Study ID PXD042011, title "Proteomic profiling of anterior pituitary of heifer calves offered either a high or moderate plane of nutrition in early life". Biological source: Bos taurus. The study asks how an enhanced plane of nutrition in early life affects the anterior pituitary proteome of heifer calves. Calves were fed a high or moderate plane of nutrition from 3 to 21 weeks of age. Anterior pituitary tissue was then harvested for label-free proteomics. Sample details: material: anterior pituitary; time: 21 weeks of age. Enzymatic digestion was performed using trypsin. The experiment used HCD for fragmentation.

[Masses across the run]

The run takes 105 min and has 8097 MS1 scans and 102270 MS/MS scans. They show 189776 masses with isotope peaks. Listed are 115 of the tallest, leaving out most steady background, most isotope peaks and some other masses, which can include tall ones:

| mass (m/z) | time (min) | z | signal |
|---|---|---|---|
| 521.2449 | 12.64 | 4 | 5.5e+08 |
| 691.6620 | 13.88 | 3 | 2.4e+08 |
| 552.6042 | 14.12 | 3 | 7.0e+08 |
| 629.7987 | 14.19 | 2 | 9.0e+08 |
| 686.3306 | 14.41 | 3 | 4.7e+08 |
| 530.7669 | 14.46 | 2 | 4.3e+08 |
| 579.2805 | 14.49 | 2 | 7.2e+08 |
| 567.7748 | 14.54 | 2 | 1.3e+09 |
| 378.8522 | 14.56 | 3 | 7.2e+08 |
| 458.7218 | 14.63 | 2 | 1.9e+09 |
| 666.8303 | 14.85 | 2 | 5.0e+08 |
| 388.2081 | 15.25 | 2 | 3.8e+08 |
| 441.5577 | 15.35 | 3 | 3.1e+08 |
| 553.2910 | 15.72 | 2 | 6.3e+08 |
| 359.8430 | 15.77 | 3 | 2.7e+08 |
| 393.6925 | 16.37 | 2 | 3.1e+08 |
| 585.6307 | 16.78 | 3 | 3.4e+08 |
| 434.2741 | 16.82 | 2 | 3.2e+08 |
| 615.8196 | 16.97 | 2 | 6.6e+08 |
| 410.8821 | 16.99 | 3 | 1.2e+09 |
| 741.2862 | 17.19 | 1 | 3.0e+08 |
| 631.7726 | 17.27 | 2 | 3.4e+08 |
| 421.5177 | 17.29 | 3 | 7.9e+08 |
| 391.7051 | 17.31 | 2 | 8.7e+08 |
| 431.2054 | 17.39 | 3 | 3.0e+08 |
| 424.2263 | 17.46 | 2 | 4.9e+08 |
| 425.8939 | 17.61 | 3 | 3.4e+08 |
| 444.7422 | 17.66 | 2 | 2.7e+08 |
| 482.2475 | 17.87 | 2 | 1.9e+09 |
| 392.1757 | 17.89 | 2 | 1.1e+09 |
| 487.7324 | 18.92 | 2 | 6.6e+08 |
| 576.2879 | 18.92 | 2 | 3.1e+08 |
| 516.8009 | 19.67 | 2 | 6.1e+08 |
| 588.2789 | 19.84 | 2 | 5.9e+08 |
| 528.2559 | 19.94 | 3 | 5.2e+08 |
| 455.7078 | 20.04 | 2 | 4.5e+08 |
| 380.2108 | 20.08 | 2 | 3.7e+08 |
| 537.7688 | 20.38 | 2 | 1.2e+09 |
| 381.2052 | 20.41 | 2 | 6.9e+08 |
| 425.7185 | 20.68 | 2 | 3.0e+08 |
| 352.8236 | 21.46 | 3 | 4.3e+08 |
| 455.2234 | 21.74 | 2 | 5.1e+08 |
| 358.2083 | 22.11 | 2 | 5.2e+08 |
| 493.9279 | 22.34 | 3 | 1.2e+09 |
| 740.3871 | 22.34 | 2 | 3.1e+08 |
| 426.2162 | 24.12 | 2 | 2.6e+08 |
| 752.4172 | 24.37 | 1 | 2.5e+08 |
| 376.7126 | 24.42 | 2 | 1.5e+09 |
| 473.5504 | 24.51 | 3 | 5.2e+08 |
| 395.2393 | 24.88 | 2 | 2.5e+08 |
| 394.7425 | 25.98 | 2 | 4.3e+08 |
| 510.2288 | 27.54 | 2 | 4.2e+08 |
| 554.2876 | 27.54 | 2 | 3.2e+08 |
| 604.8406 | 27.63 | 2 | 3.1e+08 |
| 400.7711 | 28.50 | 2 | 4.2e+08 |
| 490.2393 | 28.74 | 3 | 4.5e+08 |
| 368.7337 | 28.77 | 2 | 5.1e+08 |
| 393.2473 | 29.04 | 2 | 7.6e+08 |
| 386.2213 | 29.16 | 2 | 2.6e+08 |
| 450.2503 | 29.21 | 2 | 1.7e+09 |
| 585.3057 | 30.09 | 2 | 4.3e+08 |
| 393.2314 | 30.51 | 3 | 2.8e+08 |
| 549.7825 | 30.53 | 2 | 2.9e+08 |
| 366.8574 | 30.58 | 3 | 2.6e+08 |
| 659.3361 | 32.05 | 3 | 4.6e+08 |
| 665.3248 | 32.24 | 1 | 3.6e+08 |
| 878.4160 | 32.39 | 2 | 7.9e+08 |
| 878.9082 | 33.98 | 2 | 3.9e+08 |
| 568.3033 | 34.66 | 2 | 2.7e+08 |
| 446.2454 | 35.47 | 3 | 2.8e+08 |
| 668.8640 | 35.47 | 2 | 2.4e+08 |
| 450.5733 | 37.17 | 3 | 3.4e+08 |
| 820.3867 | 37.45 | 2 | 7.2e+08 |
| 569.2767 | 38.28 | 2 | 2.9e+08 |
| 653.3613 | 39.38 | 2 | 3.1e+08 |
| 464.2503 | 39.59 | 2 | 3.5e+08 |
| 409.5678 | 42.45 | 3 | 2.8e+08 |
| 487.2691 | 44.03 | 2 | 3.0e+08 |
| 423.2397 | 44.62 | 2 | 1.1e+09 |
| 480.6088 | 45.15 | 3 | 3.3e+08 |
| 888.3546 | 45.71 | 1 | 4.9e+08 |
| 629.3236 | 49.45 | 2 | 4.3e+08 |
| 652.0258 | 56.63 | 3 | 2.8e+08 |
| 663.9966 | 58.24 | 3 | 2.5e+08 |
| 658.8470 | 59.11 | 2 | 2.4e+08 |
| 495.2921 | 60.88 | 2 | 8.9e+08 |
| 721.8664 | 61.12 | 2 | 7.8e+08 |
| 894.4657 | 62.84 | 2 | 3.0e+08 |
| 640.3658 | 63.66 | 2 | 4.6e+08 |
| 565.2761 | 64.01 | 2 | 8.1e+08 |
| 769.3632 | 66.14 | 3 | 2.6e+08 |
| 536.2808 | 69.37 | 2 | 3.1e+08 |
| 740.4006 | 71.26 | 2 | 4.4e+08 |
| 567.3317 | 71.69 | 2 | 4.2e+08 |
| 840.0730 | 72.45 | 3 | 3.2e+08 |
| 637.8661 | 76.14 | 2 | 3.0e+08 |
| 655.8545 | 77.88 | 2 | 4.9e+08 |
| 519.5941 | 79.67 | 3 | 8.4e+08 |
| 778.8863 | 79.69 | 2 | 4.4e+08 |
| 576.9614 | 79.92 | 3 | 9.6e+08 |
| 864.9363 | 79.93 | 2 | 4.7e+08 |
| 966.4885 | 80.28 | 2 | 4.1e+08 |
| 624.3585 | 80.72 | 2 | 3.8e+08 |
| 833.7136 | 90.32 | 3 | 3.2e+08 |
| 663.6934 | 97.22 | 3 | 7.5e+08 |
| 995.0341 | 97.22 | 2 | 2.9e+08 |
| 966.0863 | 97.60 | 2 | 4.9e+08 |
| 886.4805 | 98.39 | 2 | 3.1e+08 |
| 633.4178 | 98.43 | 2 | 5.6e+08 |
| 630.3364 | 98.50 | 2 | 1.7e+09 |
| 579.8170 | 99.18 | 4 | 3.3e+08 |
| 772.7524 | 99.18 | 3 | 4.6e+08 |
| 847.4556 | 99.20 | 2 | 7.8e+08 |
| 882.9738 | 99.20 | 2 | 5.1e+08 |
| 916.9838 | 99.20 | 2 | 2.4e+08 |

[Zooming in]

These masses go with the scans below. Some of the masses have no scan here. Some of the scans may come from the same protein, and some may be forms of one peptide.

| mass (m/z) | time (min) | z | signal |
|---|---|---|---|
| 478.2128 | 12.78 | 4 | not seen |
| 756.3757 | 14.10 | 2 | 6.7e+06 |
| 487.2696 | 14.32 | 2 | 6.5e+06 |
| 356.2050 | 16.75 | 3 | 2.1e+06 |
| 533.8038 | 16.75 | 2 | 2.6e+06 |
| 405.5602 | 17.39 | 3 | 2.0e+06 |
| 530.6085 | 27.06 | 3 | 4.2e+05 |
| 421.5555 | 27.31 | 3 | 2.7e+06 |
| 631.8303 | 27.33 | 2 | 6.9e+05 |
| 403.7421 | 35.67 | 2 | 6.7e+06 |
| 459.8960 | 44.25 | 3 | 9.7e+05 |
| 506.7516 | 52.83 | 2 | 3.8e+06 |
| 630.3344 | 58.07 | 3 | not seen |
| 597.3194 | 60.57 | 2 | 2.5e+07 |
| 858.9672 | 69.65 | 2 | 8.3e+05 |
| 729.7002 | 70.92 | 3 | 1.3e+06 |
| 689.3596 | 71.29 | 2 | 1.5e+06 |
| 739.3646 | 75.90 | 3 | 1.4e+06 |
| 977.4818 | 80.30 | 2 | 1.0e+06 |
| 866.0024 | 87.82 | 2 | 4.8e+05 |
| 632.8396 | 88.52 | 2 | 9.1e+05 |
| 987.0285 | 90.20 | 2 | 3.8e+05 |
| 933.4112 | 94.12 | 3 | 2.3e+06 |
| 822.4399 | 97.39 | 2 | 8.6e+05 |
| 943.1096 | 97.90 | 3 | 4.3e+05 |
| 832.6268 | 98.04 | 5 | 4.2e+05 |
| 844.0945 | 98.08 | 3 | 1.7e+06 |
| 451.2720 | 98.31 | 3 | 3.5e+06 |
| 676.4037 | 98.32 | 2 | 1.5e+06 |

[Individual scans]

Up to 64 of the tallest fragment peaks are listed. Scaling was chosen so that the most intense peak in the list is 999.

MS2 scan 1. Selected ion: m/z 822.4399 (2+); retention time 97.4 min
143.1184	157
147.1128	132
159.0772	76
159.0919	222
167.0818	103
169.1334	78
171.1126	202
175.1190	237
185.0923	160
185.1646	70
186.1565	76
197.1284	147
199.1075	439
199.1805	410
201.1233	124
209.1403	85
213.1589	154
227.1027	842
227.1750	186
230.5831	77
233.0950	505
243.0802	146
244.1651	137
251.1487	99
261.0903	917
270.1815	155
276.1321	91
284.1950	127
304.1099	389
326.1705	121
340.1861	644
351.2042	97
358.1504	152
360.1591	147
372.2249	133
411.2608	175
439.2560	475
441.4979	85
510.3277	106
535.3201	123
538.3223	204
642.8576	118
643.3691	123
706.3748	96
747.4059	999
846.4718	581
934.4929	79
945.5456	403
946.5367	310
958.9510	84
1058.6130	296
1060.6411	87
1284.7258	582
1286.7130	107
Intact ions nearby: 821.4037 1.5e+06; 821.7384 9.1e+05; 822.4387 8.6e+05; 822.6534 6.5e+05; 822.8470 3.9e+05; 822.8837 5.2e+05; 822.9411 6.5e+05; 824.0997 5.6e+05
Candidates:
  EMVPELVVPDLAGFK	0.99
From: MRPL41 protein (MRPL41, A5PJ71)
Ion assignments: 747.4059 [y7], 261.0903 [b2], 340.1861 [internal PEL], 1284.7258 [y12], 846.4718 [y8], 233.0950 [a2], 439.2560 [internal VPEL], 945.5456 [y9], 1058.6130 [y10], 538.3223 [internal PELVV], 360.1591 [b3], 243.0802 [b2-H2O], 147.1128 [y1], 535.3201 [y5], 326.1705 [internal VPE], 642.8576 [y12^2], 351.2042 [y3], 276.1321 [internal AGF]

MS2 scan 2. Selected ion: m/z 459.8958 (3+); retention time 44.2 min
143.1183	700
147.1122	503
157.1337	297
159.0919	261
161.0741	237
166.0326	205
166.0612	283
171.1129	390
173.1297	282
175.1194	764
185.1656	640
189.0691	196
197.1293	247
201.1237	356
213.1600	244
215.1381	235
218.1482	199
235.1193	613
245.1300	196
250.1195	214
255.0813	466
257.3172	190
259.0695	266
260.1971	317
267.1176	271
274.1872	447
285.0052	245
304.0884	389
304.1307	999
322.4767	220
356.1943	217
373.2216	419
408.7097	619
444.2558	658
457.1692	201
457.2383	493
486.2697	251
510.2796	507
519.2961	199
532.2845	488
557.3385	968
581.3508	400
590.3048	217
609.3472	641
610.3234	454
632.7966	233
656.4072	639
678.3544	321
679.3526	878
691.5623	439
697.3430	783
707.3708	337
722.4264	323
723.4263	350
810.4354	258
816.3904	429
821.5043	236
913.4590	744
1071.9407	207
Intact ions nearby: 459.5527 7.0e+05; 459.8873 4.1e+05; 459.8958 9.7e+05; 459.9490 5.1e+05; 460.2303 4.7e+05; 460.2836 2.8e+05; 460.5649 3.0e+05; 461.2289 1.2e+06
Candidates:
  LGMYPHFNSVGR	0.99
From: Hyaluronidase-2 (HYAL2, Q8SQG8)
Ion assignments: 679.3526 [y6], 175.1194 [y1], 913.4590 [y8], 143.1183 [a2], 408.7097 [y7^2], 457.2383 [y8^2], 532.2845 [y5], 171.1129 [b2], 632.7966 [y11^2]
Probable co-eluting peptide: GRAPQVLVLAPTR (3+), giving 373.2216 [y3], 444.2558 [y4], 510.2796 [b5], 557.3385 [y5], 609.3472 [b6], 656.4072 [y6], 722.4264 [b7], 821.5043 [b8]

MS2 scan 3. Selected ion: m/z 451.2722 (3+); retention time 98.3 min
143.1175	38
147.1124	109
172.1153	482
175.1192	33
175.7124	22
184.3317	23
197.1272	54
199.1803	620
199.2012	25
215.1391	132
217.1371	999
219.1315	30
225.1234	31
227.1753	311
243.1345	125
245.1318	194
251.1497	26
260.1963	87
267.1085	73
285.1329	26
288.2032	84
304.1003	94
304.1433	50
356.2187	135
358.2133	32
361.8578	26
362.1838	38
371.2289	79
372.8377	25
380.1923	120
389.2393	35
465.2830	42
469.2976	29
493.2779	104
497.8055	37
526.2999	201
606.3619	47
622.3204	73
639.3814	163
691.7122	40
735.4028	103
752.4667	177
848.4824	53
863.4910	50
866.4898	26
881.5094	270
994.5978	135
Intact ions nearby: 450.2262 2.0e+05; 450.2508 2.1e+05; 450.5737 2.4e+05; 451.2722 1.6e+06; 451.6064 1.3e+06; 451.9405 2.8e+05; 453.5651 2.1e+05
Candidates:
  MLLLEILHEIK	0.99
From: ERO1-like protein alpha (ERO1A, A5PJN2)
Ion assignments: 217.1371 [a2], 199.1803 [internal LL-CO], 227.1753 [internal LL], 881.5094 [y7], 526.2999 [y4], 245.1318 [b2], 752.4667 [y6], 639.3814 [y5], 356.2187 [internal LLE], 994.5978 [y8], 215.1391 [internal LE-CO], 243.1345 [internal LE], 380.1923 [internal LHE], 147.1124 [y1], 493.2779 [internal EILH], 260.1963 [y2], 371.2289 [y3-H2O], 267.1085 [internal HE], 863.4910 [y7-H2O], 362.1838 [internal LHE-H2O], 497.8055 [y8^2], 389.2393 [y3], 358.2133 [b3], 225.1234 [internal LE-H2O], 251.1497 [internal LH]

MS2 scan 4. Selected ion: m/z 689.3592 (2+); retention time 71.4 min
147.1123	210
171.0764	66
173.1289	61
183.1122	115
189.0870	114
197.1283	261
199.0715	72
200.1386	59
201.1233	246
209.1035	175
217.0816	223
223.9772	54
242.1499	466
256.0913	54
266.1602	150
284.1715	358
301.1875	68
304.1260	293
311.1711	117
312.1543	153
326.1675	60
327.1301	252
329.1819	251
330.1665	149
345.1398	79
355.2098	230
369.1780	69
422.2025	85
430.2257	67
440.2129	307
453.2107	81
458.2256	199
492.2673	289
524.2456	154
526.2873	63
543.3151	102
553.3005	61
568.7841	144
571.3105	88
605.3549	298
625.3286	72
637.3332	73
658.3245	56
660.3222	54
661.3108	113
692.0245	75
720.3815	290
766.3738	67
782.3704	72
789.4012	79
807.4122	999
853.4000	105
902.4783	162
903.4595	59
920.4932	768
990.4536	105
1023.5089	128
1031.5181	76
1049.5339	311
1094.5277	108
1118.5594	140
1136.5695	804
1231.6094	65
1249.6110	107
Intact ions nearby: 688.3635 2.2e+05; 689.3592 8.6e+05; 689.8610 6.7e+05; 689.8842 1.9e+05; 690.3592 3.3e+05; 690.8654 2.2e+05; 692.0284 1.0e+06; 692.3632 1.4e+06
Candidates: no peptide assigned

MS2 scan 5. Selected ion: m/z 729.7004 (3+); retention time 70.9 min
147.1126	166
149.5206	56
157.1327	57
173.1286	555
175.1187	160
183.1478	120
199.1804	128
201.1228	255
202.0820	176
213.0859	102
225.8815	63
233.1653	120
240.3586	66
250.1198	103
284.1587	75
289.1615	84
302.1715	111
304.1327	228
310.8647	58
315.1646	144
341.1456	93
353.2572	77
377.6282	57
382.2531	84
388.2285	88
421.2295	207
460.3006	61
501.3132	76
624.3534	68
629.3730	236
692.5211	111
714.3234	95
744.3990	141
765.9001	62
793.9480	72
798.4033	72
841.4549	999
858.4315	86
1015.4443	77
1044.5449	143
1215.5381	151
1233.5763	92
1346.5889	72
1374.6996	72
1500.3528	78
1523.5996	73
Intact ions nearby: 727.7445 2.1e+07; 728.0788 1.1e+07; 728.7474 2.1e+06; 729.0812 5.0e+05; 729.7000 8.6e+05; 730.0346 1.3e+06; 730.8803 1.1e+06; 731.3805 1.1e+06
Candidates:
  SLTMSGHVGFESLPDQLVNR	0.99
From: Septin-10 (SEPTIN10, Q2KJB1)
Ion assignments: 841.4549 [y7], 173.1286 [a2], 201.1228 [b2], 629.3730 [y5], 421.2295 [y7^2], 175.1187 [y1], 1215.5381 [b12-H2O], 744.3990 [y6], 302.1715 [b3], 213.0859 [internal PD], 714.3234 [b7], 341.1456 [internal PDQ], 388.2285 [y3], 289.1615 [y2], 501.3132 [y4], 284.1587 [b3-H2O], 1374.6996 [y12]

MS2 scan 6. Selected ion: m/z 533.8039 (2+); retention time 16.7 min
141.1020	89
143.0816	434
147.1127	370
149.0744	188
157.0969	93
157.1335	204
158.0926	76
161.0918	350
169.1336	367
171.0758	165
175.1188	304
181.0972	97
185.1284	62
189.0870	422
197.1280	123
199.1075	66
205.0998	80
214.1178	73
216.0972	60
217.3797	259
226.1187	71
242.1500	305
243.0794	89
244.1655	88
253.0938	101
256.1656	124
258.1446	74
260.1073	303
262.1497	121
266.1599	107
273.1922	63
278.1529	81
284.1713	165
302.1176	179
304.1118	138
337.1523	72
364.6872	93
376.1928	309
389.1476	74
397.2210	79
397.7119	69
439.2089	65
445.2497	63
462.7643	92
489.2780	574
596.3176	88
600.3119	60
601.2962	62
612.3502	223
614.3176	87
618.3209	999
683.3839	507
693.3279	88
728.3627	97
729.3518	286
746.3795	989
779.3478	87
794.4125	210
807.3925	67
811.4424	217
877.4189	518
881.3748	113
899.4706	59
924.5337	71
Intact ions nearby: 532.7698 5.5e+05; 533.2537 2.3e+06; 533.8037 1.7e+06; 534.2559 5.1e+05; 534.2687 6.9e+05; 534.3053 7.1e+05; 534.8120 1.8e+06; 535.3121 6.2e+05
Candidates:
  AALQASLQHK	0.99
From: Transcobalamin-2 (TCN2, Q9XSC9)
Ion assignments: 489.2780 [y9-H2O^2], 683.3839 [y6], 143.0816 [b2], 147.1127 [y1], 612.3502 [y5], 811.4424 [y7], 794.4125 [y7-NH3], 284.1713 [y2], 256.1656 [b3], 266.1599 [y2-H2O], 462.7643 [y8^2], 397.2210 [y7-H2O^2], 924.5337 [y8], 397.7119 [y7-NH3^2]
Probable co-eluting peptide: STMQELNSR (2+), giving 175.1188 [y1], 189.0870 [b2], 262.1497 [y2], 376.1928 [y3], 618.3209 [y5], 746.3795 [y6], 877.4189 [y7]

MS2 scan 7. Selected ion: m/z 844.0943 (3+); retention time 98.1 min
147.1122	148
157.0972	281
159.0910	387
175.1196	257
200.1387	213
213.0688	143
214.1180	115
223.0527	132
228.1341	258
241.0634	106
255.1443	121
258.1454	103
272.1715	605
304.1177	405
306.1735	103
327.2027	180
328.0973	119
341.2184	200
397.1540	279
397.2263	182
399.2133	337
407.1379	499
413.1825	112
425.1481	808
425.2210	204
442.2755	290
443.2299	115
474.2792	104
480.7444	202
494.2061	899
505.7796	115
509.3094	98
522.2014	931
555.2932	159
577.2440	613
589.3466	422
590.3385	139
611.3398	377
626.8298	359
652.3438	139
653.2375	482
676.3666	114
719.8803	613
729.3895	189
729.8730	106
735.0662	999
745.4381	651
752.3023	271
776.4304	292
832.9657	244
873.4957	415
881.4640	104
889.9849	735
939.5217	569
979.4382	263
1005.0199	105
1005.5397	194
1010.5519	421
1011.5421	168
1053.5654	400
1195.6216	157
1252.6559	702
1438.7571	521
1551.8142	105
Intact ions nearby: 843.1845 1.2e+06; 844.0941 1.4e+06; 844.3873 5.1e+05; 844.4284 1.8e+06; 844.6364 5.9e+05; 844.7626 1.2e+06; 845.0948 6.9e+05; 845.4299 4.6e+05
Candidates:
  C(pyrocam)PSPPMVNLISVGGQHQGVFGLPR	0.75
From: Palmitoyl-protein thioesterase 1 (PPT1, P45478), if the peptide is right
Ion assignments: 735.0662 [y21^3], 522.2014 [b5], 494.2061 [a5], 425.1481 [b4], 889.9849 [y17^2], 1252.6559 [y12], 745.4381 [y7], 719.8803 [y14^2], 272.1715 [y2], 939.5217 [y18^2], 1438.7571 [y14], 407.1379 [b4-H2O], 653.2375 [b6], 589.3466 [y5], 1010.5519 [y9], 873.4957 [y8], 1053.5654 [y20^2], 626.8298 [y12^2], 776.4304 [y15^2], 442.2755 [y4], 157.0972 [internal VG], 397.1540 [a4], 752.3023 [b7], 979.4382 [b9], 228.1341 [internal NL], 175.1196 [y1], 832.9657 [y16^2], 200.1387 [internal NL-CO], 425.2210 [internal PPMV], 341.2184 [internal NLI], 327.2027 [internal VNL], 555.2932 [internal PMVNL], 1195.6216 [y11], 213.0688 [a2], 652.3438 [internal PPMVNL], 223.0527 [b2-H2O], 255.1443 [y2-NH3], 328.0973 [b3], 214.1180 [internal VN], 505.7796 [y9^2], 676.3666 [y13^2], 413.1825 [internal SPPM], 241.0634 [b2], 881.4640 [y17-NH3^2]

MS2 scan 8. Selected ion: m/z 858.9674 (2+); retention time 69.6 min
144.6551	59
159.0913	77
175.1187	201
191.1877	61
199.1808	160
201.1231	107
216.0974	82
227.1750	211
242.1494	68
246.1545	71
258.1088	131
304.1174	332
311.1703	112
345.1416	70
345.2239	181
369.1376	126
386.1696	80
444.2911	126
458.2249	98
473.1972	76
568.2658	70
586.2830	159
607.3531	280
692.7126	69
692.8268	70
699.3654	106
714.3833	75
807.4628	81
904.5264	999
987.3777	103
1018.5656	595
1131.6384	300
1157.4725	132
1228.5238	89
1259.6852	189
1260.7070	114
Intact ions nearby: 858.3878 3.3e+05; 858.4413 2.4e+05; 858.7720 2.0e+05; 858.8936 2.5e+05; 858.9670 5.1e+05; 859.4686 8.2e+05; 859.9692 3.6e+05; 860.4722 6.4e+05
Candidates:
  LSQEQLNPSIYVGLR	0.99
From: Transcobalamin-2 (TCN2, Q9XSC9)
Ion assignments: 904.5264 [y8], 1018.5656 [y9], 1131.6384 [y10], 607.3531 [y5], 175.1187 [y1], 345.2239 [y3], 586.2830 [b5], 258.1088 [internal QE], 444.2911 [y4], 311.1703 [b3-H2O], 201.1231 [b2], 699.3654 [b6], 458.2249 [b4], 216.0974 [internal SQ], 807.4628 [y7], 473.1972 [internal SQEQ], 568.2658 [b5-H2O], 345.1416 [internal SQE], 242.1494 [internal QL]

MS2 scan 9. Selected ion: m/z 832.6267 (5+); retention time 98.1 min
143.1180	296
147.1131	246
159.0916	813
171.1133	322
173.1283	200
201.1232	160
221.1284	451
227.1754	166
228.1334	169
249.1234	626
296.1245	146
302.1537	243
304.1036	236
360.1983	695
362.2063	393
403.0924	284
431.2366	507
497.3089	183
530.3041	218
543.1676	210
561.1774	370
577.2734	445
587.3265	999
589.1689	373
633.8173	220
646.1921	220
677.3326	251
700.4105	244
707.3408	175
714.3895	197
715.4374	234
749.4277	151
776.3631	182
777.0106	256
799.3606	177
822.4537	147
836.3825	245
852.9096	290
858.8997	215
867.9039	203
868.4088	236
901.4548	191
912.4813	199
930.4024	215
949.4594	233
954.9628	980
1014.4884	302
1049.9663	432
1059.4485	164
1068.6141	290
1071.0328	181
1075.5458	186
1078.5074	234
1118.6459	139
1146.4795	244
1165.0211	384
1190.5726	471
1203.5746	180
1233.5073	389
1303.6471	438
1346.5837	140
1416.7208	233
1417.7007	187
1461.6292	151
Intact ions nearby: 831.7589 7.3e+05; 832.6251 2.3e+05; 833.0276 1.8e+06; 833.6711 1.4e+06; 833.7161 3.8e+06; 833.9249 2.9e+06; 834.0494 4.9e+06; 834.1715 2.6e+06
Candidates:
  IESHQEAFAHSAPESLPDTFEEAVNILKPSAIIGVAGAGR	0.60
From: Malic enzyme (ME2, A0A3Q1MWG7), if the peptide is right
Ion assignments: 587.3265 [y7], 360.1983 [y4], 431.2366 [y5], 577.2734 [b5-H2O], 1068.6141 [y12], 700.4105 [y8], 868.4088 [b16^2 iso1], 530.3041 [y6], 858.8997 [b16-H2O^2], 867.9039 [b16^2], 228.1334 [internal GVA]

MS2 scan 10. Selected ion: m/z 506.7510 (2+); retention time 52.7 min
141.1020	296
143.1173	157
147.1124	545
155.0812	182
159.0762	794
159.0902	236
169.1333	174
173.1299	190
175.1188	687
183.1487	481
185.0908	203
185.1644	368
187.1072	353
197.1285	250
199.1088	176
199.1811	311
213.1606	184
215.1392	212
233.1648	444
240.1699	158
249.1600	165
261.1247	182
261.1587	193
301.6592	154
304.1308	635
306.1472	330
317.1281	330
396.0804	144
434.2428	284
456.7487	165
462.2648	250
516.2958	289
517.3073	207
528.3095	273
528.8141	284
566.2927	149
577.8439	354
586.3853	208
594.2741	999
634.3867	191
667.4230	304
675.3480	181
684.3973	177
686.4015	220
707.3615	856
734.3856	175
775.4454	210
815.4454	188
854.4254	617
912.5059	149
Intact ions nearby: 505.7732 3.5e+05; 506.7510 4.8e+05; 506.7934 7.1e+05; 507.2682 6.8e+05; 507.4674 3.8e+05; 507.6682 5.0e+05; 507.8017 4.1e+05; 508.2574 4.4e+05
Candidates:
  SAFLC(cam)GVMK	0.99
From: Heterogeneous nuclear ribonucleoprotein R (HNRNPR, A0AAA9S1S4)
Ion assignments: 594.2741 [y5], 707.3615 [y6], 159.0762 [b2], 854.4254 [y7], 147.1124 [y1], 306.1472 [b3], 317.1281 [internal C(cam)GV], 434.2428 [y4], 261.1247 [y2-NH3]

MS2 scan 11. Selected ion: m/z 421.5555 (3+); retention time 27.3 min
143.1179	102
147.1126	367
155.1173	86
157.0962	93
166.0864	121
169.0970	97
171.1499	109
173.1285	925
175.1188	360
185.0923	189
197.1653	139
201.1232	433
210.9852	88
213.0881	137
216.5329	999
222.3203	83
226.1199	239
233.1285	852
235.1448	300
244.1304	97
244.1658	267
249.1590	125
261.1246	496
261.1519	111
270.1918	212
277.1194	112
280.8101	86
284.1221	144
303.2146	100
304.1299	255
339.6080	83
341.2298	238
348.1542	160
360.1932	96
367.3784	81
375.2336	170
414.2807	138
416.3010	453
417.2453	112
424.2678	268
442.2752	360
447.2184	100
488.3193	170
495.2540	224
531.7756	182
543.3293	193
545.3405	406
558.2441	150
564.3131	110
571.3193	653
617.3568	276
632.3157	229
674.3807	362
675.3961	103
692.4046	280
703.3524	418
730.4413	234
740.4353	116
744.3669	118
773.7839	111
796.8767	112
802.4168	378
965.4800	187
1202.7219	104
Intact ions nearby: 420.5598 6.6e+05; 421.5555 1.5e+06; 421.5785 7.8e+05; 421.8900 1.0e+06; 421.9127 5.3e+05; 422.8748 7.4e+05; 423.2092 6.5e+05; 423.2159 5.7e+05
Candidates:
  ISPYVAHSFNK	0.99
From: Pyruvate carboxylase, mitochondrial (PC, Q29RK2)
Ion assignments: 173.1285 [a2], 201.1232 [b2], 703.3524 [y6], 802.4168 [y7], 147.1126 [y1], 632.3157 [y5], 495.2540 [y4], 965.4800 [y8], 531.7756 [y9^2], 348.1542 [internal SPY], 261.1519 [y2], 244.1304 [y2-NH3], 360.1932 [internal PYV]
Probable co-eluting peptide: RLATEFELRK (3+), giving 270.1918 [b2], 303.2146 [y2], 341.2298 [b3], 442.2752 [b4], 545.3405 [y4], 571.3193 [b5], 692.4046 [y5]

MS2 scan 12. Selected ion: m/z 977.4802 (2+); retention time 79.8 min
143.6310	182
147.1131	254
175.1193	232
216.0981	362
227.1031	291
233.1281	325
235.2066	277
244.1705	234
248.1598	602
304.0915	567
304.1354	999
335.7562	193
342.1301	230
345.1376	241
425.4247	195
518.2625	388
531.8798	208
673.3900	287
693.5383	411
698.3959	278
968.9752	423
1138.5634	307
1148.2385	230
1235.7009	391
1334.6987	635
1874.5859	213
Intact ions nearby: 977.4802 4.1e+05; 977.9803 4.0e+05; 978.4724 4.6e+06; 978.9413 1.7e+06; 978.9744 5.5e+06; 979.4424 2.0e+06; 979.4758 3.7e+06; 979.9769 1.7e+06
Candidates: no reliable match

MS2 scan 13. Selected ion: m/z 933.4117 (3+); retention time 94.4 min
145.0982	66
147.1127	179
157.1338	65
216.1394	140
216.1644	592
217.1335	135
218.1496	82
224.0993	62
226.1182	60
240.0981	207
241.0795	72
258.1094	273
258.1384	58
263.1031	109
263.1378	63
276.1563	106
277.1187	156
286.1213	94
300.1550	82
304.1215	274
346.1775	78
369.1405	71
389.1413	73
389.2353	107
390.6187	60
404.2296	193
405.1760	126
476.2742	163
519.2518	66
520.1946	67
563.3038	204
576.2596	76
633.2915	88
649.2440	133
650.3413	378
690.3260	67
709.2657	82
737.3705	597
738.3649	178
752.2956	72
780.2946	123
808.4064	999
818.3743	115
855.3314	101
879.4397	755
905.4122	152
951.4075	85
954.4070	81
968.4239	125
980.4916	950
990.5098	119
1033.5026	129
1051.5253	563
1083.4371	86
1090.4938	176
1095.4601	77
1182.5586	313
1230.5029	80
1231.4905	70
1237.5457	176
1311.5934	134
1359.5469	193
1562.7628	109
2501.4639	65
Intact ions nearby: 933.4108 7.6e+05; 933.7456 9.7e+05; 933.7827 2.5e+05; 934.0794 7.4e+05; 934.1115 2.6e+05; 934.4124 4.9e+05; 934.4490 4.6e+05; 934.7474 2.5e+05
Candidates:
  LC(gsh)YVALDFEQEMATAASSSSLEK	0.85
From: Actin, cytoplasmic 2 (ACTG1, P63258) (or a close relative)
Ion assignments: 808.4064 [y8], 980.4916 [y10], 879.4397 [y9], 737.3705 [y7], 1051.5253 [y11], 650.3413 [y6], 1182.5586 [y12], 258.1094 [internal EQ], 240.0981 [internal EQ-H2O], 563.3038 [y5], 1359.5469 [b9], 147.1127 [y1], 476.2742 [y4], 277.1187 [internal FE], 1311.5934 [y13], 1033.5026 [y11-H2O], 405.1760 [internal FEQ], 968.4239 [b6], 263.1031 [internal DF], 389.2353 [y3], 276.1563 [y2], 855.3314 [b5], 1083.4371 [b7], 300.1550 [internal ALD], 1230.5029 [b8], 263.1378 [internal YV]

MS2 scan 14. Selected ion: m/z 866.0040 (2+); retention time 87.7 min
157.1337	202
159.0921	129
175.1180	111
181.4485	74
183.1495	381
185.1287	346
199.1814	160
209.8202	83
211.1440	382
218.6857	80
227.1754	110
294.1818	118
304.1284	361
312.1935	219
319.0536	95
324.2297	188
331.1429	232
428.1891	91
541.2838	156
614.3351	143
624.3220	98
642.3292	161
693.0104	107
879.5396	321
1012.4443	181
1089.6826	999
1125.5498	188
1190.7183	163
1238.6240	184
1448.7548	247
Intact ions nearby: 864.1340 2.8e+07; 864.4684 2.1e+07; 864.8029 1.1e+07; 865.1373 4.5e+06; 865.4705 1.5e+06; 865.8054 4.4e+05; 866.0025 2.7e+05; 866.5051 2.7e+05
Candidates:
  IGC(cam)PLTPLPPVNIAIR	0.90
From: Rab3 GTPase-activating protein catalytic subunit (RAB3GAP1, A0A3Q1MFP2)
Ion assignments: 1089.6826 [y10], 879.5396 [y8], 331.1429 [b3], 312.1935 [internal PLT], 1190.7183 [y11], 642.3292 [b6], 541.2838 [b5], 614.3351 [a6], 294.1818 [internal PPV], 175.1180 [y1], 624.3220 [b6-H2O], 428.1891 [b4]

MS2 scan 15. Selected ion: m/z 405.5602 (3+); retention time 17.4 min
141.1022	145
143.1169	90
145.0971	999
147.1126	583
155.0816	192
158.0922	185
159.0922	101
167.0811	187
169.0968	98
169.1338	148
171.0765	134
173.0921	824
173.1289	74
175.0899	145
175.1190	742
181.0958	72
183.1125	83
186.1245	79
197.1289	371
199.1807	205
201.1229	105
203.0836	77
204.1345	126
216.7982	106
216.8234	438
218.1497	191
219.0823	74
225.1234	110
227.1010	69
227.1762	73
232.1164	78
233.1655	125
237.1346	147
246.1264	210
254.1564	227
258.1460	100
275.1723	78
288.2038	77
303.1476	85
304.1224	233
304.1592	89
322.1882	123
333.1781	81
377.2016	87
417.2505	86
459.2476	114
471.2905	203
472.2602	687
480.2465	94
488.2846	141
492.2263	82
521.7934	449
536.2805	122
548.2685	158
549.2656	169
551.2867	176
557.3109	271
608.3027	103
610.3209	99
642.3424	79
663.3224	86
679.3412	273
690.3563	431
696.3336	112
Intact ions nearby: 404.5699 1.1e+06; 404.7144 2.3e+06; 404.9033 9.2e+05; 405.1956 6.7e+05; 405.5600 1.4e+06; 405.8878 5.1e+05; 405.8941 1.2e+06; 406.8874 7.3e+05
Candidates:
  TAVPRPAPYSR	0.80
From: Rab3 GTPase-activating protein catalytic subunit (RAB3GAP1, A0A3Q1MFP2), if the peptide is right
Ion assignments: 145.0971 [a2], 173.0921 [b2], 175.1190 [y1], 472.2602 [y8^2], 521.7934 [y9^2], 690.3563 [y6], 197.1289 [internal VP], 557.3109 [y10^2], 254.1564 [b5-H2O^2], 155.0816 [b2-H2O], 158.0922 [y1-NH3], 169.1338 [internal VP-CO], 141.1022 [internal PA-CO], 169.0968 [internal PA]

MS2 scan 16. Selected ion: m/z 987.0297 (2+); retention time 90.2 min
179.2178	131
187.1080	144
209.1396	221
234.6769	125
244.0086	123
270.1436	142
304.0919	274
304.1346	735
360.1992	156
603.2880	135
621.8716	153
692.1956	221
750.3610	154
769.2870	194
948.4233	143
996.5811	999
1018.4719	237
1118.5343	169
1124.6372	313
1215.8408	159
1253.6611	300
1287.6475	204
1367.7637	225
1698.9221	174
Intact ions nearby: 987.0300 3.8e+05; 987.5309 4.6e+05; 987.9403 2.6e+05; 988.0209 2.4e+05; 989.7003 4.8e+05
Candidates:
  FVSC(cam)LLEQPEVLVVGAGR	0.60
From: Rab3 GTPase-activating protein catalytic subunit (RAB3GAP1, A0A3Q1MFP2), if the peptide is right
Ion assignments: 996.5811 [y10], 1124.6372 [y11], 1253.6611 [y12], 360.1992 [y4]

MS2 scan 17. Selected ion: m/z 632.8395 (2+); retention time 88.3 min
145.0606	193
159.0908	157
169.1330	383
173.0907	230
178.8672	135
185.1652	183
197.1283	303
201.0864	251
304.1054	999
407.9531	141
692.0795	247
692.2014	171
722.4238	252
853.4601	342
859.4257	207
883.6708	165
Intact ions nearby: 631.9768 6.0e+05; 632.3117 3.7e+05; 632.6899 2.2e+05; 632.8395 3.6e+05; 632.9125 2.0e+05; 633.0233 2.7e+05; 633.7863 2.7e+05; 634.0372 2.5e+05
Candidates:
  SGAPVMSLLSFR	0.90
From: Proteasomal ATPase-associated factor 1 (PAAF1, Q148I1)
Ion assignments: 853.4601 [y7], 722.4238 [y6], 145.0606 [b2]

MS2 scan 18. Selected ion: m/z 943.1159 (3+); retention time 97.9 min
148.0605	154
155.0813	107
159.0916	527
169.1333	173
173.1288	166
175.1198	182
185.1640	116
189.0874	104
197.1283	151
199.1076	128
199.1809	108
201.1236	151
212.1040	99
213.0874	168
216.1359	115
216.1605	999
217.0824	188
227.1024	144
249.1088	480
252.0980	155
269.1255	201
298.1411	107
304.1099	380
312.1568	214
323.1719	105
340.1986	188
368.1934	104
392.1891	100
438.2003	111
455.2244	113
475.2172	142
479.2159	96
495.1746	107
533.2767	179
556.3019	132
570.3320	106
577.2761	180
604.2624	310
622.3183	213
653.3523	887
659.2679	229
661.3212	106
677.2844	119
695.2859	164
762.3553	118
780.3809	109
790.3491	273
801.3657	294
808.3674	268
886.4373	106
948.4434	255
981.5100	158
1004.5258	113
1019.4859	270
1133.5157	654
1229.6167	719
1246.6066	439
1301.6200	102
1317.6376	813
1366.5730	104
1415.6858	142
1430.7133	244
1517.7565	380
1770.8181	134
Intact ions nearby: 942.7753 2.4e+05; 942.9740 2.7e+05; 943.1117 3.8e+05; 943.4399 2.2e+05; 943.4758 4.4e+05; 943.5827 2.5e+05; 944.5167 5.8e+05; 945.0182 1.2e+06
Candidates:
  SEYDSLLPDVYEWPEAAAHPPPITE picked at isotope +1	0.90
From: Malic enzyme (ME2, A0A3Q1MWG7)
Ion assignments: 653.3523 [y6], 1229.6167 [y12], 159.0916 [Imm-W], 249.1088 [y2], 604.2624 [internal PDVYE], 808.3674 [b7], 312.1568 [internal PDV], 217.0824 [b2], 577.2761 [internal PEAAAH], 695.2859 [b6], 148.0605 [y1], 475.2172 [internal PDVY], 1415.6858 [y13], 556.3019 [y5], 677.2844 [b6-H2O], 780.3809 [a7], 495.1746 [b4], 298.1411 [internal PEA], 189.0874 [a2], 479.2159 [internal YDSL]

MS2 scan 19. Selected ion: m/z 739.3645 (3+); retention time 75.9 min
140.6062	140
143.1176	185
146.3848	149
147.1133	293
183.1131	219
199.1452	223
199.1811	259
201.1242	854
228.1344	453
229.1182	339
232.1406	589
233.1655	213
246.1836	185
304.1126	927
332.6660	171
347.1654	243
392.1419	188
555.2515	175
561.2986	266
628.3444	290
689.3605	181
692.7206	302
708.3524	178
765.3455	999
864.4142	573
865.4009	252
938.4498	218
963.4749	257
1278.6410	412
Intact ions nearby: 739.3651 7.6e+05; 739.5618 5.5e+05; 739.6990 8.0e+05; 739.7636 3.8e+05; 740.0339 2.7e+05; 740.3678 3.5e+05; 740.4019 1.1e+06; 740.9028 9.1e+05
Candidates:
  INASMNGHLPFAVVGSMDEVK	0.90
From: Septin-10 (SEPTIN10, Q2KJB1)
Ion assignments: 765.3455 [y7], 864.4142 [y8], 228.1344 [b2], 1278.6410 [y12], 147.1133 [y1], 963.4749 [y9], 938.4498 [b9], 246.1836 [y2]

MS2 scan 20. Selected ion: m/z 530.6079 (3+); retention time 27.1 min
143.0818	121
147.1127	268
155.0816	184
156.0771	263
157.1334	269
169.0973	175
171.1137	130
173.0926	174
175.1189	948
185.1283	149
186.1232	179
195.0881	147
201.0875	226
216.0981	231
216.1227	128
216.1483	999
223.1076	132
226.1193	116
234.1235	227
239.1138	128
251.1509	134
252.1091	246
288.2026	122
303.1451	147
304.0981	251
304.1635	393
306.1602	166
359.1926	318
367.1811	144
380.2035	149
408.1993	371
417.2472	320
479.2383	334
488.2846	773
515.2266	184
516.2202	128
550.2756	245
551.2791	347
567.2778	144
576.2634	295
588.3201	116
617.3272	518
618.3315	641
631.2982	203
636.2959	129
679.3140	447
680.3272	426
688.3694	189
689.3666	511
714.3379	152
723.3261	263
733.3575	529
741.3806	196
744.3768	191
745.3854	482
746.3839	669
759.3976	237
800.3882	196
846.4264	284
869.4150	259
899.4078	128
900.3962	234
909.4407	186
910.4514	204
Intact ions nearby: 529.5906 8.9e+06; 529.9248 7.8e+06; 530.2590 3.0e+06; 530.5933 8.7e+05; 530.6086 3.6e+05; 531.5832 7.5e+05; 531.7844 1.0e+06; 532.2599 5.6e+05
Candidates:
  LHHNEIIPSEAMAK	0.90
From: Out at first protein homolog (OAF, E1BLL9)
Ion assignments: 733.3575 [y7], 846.4264 [y8], 147.1127 [y1], 631.2982 [b5], 744.3768 [b6], 367.1811 [y7^2], 251.1509 [b2], 636.2959 [y6]

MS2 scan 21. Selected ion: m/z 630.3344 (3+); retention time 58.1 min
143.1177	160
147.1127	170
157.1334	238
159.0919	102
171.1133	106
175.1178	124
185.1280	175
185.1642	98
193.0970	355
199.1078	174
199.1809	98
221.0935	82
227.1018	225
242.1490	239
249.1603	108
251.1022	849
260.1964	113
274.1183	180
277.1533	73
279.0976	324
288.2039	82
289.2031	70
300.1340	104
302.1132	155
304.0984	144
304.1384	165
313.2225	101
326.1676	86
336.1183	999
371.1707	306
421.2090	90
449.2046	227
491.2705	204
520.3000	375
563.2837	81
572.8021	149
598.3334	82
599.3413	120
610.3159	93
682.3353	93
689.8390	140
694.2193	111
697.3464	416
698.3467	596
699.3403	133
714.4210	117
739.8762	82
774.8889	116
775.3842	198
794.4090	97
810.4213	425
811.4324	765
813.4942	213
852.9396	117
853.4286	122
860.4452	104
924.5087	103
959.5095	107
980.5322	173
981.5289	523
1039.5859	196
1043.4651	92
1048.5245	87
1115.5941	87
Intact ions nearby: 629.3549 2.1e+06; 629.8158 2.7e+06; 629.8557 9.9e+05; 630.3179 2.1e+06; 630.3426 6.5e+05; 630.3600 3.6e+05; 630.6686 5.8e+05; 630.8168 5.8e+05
Candidates:
  ALGVAVGGGVEGSRDELFR	0.90
From: Syntaxin-18 (STX18, A5PJR7)
Ion assignments: 242.1490 [b3], 157.1334 [a2], 775.3842 [y15^2 iso1], 185.1280 [b2], 689.8390 [y13^2], 175.1178 [y1], 852.9396 [y17^2], 774.8889 [y15^2]

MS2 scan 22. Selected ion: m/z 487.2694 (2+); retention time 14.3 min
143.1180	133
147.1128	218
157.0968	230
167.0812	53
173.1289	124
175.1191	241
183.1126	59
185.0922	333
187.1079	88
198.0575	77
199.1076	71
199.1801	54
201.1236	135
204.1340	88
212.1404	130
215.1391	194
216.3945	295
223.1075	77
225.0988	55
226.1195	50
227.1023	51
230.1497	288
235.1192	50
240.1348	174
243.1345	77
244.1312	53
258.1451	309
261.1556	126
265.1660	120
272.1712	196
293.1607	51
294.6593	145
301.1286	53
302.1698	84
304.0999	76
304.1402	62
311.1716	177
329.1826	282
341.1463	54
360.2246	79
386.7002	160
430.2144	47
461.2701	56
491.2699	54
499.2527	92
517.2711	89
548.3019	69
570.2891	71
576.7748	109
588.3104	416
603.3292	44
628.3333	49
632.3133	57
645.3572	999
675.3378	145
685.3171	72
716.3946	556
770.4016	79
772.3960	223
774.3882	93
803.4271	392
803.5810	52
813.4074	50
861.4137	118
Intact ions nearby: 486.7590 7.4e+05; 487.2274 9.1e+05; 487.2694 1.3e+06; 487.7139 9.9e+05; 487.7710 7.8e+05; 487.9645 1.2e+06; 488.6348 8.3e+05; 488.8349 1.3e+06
Candidates: not identified

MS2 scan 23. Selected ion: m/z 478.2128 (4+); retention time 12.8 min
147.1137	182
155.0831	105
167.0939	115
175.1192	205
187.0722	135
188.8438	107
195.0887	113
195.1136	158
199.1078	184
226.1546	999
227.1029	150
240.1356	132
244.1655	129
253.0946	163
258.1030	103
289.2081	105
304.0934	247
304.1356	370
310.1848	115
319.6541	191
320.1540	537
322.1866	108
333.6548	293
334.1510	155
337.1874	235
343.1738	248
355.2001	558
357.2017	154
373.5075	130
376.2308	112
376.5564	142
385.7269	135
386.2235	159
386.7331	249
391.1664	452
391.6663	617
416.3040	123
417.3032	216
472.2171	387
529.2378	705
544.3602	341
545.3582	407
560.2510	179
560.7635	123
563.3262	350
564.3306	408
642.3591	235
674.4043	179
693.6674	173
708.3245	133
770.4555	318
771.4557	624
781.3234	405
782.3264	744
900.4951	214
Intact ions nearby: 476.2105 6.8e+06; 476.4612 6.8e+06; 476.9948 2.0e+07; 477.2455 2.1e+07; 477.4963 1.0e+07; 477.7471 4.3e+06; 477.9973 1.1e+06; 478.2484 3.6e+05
Candidates: no reliable match

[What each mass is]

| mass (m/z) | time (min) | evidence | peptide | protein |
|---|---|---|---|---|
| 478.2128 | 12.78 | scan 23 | unknown | - |
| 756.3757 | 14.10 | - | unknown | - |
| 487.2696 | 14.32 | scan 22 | unknown | - |
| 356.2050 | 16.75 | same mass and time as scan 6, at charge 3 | AALQASLQHK | TCN2 |
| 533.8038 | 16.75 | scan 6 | AALQASLQHK | TCN2 |
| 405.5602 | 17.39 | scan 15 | TAVPRPAPYSR (uncertain) | RAB3GAP1, if the peptide is right |
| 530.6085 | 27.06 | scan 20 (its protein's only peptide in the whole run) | LHHNEIIPSEAMAK | OAF (rests on one peptide) |
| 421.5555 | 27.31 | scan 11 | ISPYVAHSFNK | PC |
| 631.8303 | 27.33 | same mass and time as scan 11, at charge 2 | ISPYVAHSFNK | PC |
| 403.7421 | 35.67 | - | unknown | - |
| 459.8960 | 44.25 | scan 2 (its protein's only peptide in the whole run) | LGMYPHFNSVGR | HYAL2 (rests on one peptide) |
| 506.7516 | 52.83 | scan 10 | SAFLC(cam)GVMK | HNRNPR |
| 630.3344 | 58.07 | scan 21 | ALGVAVGGGVEGSRDELFR | STX18 |
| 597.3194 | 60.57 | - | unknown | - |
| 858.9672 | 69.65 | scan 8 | LSQEQLNPSIYVGLR | TCN2 |
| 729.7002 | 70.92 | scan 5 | SLTMSGHVGFESLPDQLVNR | SEPTIN10 |
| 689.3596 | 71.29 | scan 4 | unknown | - |
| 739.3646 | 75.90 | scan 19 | INASMNGHLPFAVVGSMDEVK | SEPTIN10 |
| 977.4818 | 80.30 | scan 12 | unknown | - |
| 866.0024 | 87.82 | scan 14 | IGC(cam)PLTPLPPVNIAIR | RAB3GAP1 |
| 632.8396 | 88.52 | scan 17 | SGAPVMSLLSFR | PAAF1 |
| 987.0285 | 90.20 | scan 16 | FVSC(cam)LLEQPEVLVVGAGR (uncertain) | RAB3GAP1, if the peptide is right |
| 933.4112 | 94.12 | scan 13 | LC(gsh)YVALDFEQEMATAASSSSLEK | ACTG1 (or a close relative) |
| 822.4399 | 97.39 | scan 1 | EMVPELVVPDLAGFK | MRPL41 |
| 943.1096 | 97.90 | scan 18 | SEYDSLLPDVYEWPEAAAHPPPITE picked at isotope +1 | ME2 |
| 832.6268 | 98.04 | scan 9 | IESHQEAFAHSAPESLPDTFEEAVNILKPSAIIGVAGAGR (uncertain) | ME2, if the peptide is right |
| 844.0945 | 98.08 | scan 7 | C(pyrocam)PSPPMVNLISVGGQHQGVFGLPR (uncertain) | PPT1, if the peptide is right |
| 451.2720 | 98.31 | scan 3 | MLLLEILHEIK | ERO1A |
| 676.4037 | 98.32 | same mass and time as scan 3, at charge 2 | MLLLEILHEIK | ERO1A |

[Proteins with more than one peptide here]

- Scans 5 and 19: 2 peptides of Septin-10 (SEPTIN10, Q2KJB1). These scans cover residues 39-58 and 248-268 of its 453 residues.
- Scans 6 and 8: 2 peptides of Transcobalamin-2 (TCN2, Q9XSC9). These scans cover residues 45-59 and 275-284 of its 432 residues.